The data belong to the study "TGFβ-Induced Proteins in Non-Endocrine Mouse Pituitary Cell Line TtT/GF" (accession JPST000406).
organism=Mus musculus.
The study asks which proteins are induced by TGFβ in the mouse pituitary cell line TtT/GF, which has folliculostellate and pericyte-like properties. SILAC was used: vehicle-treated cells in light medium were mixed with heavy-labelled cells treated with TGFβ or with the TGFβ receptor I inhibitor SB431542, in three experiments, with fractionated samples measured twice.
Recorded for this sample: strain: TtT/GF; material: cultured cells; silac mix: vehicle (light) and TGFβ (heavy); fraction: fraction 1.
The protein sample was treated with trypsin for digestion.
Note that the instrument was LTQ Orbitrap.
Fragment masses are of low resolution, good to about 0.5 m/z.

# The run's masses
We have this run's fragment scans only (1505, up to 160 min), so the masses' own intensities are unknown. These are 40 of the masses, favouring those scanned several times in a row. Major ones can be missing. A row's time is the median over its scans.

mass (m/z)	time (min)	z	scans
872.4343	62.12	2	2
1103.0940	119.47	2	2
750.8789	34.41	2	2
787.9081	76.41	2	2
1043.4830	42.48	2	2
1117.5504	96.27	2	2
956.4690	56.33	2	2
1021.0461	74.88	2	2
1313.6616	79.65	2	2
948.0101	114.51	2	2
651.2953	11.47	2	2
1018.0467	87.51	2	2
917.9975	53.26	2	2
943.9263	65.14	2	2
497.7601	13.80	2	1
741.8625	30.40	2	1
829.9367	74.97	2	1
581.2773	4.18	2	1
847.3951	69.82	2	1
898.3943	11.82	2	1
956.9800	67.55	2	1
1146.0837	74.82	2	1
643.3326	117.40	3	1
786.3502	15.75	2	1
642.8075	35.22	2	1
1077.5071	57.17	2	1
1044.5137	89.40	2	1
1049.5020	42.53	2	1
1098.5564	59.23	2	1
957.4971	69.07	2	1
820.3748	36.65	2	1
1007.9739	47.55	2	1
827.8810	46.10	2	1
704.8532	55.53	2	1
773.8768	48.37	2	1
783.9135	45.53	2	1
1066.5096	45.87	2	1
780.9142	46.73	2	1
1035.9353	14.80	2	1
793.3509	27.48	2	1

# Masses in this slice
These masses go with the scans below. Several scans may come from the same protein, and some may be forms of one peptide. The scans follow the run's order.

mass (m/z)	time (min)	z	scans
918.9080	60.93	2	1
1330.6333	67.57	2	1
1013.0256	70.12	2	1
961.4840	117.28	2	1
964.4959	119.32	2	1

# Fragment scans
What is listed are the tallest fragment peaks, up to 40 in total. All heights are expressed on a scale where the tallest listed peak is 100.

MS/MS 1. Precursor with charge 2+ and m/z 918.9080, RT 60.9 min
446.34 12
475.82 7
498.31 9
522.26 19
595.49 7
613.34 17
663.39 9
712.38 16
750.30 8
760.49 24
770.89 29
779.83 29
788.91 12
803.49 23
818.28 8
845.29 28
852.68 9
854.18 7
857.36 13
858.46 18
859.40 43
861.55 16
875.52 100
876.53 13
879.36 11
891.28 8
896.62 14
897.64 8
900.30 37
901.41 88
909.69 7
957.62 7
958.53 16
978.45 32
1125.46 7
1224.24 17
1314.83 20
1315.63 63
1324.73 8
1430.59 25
Assigned peaks:
m/z 498.31: y(4)
m/z 522.26: b(4)
m/z 613.34: y(5)
m/z 712.38: y(6)
m/z 750.30: b(6)
m/z 770.89: y(13)-H2O^2
m/z 779.83: y(13)^2
m/z 845.29: y(14)^2
m/z 859.40: y(7)
m/z 879.36: b(7)
m/z 958.53: y(8)
m/z 978.45: b(8)
m/z 1125.46: b(9)
m/z 1315.63: y(11)
m/z 1430.59: y(12)
Likeliest peptide: FMQDPMEVFVDDETK[Label:13C(6)] - 99%
Protein: ATP-dependent RNA helicase DDX39A (Ddx39a, Q8VDW0)

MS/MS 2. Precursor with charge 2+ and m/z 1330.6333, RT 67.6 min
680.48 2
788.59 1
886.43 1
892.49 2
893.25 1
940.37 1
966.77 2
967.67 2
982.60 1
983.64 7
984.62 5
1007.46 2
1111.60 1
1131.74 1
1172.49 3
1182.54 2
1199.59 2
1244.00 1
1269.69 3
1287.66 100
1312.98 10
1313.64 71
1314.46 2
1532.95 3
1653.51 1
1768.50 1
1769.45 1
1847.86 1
Assigned peaks:
m/z 680.48: y(6)
m/z 892.49: y(8)
m/z 1007.46: y(9)
m/z 1182.54: b(11)-NH3
m/z 1199.59: b(11)
m/z 1532.95: y(14)
Likeliest peptide: VWGNVGTVEWADPIEDPDPEVMAK[Label:13C(6)] - 90%
Protein: Heterogeneous nuclear ribonucleoprotein Q (Syncrip, Q7TMK9)

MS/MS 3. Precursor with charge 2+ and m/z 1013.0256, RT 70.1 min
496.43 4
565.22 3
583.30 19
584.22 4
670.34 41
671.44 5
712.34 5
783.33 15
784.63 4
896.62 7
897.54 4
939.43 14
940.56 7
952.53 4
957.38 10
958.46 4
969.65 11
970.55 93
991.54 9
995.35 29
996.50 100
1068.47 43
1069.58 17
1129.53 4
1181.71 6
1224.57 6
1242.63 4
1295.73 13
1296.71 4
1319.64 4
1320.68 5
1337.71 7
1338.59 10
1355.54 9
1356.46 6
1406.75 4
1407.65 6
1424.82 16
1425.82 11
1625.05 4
Assigned peaks:
m/z 496.43: y(4)
m/z 565.22: y(5)-H2O
m/z 583.30: y(5) or b(6)-H2O
m/z 670.34: y(6)
m/z 671.44: y(6) iso1
m/z 712.34: b(7)-H2O
m/z 783.33: y(7)
m/z 896.62: y(8)
m/z 897.54: y(8) iso1
m/z 939.43: b(9)-H2O
m/z 957.38: b(9)
m/z 958.46: b(9) iso1
m/z 996.50: b(10)-H2O
m/z 1068.47: y(10)
m/z 1069.58: y(10) iso1
m/z 1129.53: b(11)
m/z 1181.71: y(11)
m/z 1224.57: b(12)-H2O
m/z 1242.63: b(12)
m/z 1295.73: y(12)
m/z 1296.71: y(12) iso1
m/z 1337.71: b(13)-H2O
m/z 1338.59: b(13)-NH3
m/z 1355.54: b(13)
m/z 1356.46: b(13) iso1
m/z 1406.75: y(13)-H2O
m/z 1407.65: y(13)-NH3
m/z 1424.82: y(13)
m/z 1425.82: y(13) iso1
Likeliest peptide: VETATVENIGDLLSSSIDR[Label:13C(6)] - 99%
Protein: Isoform 2 of Inhibitor of nuclear factor kappa-B kinase-interacting protein (Ikbip, Q9DBZ1-2)

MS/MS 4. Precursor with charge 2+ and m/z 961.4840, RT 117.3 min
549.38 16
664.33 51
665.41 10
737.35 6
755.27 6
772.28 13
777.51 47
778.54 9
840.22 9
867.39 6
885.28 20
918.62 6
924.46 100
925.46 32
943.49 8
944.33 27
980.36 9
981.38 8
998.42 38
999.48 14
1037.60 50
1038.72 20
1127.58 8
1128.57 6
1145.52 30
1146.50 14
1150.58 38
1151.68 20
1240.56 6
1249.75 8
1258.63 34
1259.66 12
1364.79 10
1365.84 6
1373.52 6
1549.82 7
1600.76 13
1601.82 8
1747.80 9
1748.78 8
Assigned peaks:
m/z 549.38: y(4)
m/z 664.33: y(5)
m/z 665.41: y(5) iso1
m/z 755.27: b(7)-NH3
m/z 772.28: b(7)
m/z 777.51: y(6)
m/z 778.54: y(6) iso1
m/z 840.22: y(14)^2
m/z 867.39: b(8)-H2O
m/z 885.28: b(8)
m/z 924.46: y(7)
m/z 925.46: y(7) iso1
m/z 980.36: b(9)-H2O
m/z 998.42: b(9)
m/z 999.48: b(9) iso1
m/z 1037.60: y(8)
m/z 1038.72: y(8) iso1
m/z 1127.58: b(10)-H2O
m/z 1145.52: b(10)
m/z 1146.50: b(10) iso1
m/z 1150.58: y(9)
m/z 1151.68: y(9) iso1
m/z 1240.56: b(11)-H2O
m/z 1249.75: y(10)
m/z 1258.63: b(11)
m/z 1259.66: b(11) iso1
m/z 1364.79: y(11)
m/z 1365.84: y(11) iso1
m/z 1373.52: b(12)
m/z 1549.82: y(13)
m/z 1600.76: b(14)
m/z 1601.82: b(14) iso1
m/z 1747.80: b(15)
m/z 1748.78: b(15) iso1
Likeliest peptide: DQEGQDVLLFIDNIFR - 99%
Protein: ATP synthase F(1) complex catalytic subunit beta, mitochondrial (Atp5f1b, P56480)

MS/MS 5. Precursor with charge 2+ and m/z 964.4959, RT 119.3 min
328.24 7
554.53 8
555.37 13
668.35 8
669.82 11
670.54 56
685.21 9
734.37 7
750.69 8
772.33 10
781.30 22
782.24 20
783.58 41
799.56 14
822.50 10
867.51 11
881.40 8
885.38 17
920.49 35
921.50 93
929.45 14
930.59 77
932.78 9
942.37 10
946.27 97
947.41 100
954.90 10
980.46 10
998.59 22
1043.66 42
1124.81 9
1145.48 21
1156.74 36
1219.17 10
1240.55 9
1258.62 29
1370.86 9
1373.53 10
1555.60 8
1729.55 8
Compared with scan 4, the neutral mass is about 6.02 Da heavier. Shared peaks include scan 4's b(7), b(8), b(9), b(10), b(11) and b(12). Shifted by that mass: that scan's y(4) to 555.37, y(5) to 670.54, y(6) to 783.58, y(7) to 930.59, y(8) to 1043.66.
Assigned peaks:
m/z 328.24: y(2)
m/z 555.37: y(4)
m/z 670.54: y(5)
m/z 772.33: b(7)
m/z 783.58: y(6)
m/z 867.51: b(8)-H2O
m/z 885.38: b(8)
m/z 930.59: y(7)
m/z 980.46: b(9)-H2O
m/z 998.59: b(9)
m/z 1043.66: y(8)
m/z 1145.48: b(10)
m/z 1156.74: y(9)
m/z 1240.55: b(11)-H2O
m/z 1258.62: b(11)
m/z 1370.86: y(11)
m/z 1373.53: b(12)
m/z 1555.60: y(13)
Likeliest peptide: DQEGQDVLLFIDNIFR[Label:13C(6)] - 99%
Protein: ATP synthase F(1) complex catalytic subunit beta, mitochondrial (Atp5f1b, P56480)

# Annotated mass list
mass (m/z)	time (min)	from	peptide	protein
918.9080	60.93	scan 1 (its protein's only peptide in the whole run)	FMQDPMEVFVDDETK[Label:13C(6)]	Ddx39a (rests on one peptide)
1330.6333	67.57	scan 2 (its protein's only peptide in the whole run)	VWGNVGTVEWADPIEDPDPEVMAK[Label:13C(6)]	Syncrip (rests on one peptide)
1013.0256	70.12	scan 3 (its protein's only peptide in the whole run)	VETATVENIGDLLSSSIDR[Label:13C(6)]	Ikbip (rests on one peptide)
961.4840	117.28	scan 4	DQEGQDVLLFIDNIFR	Atp5f1b
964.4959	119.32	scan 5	DQEGQDVLLFIDNIFR[Label:13C(6)]	Atp5f1b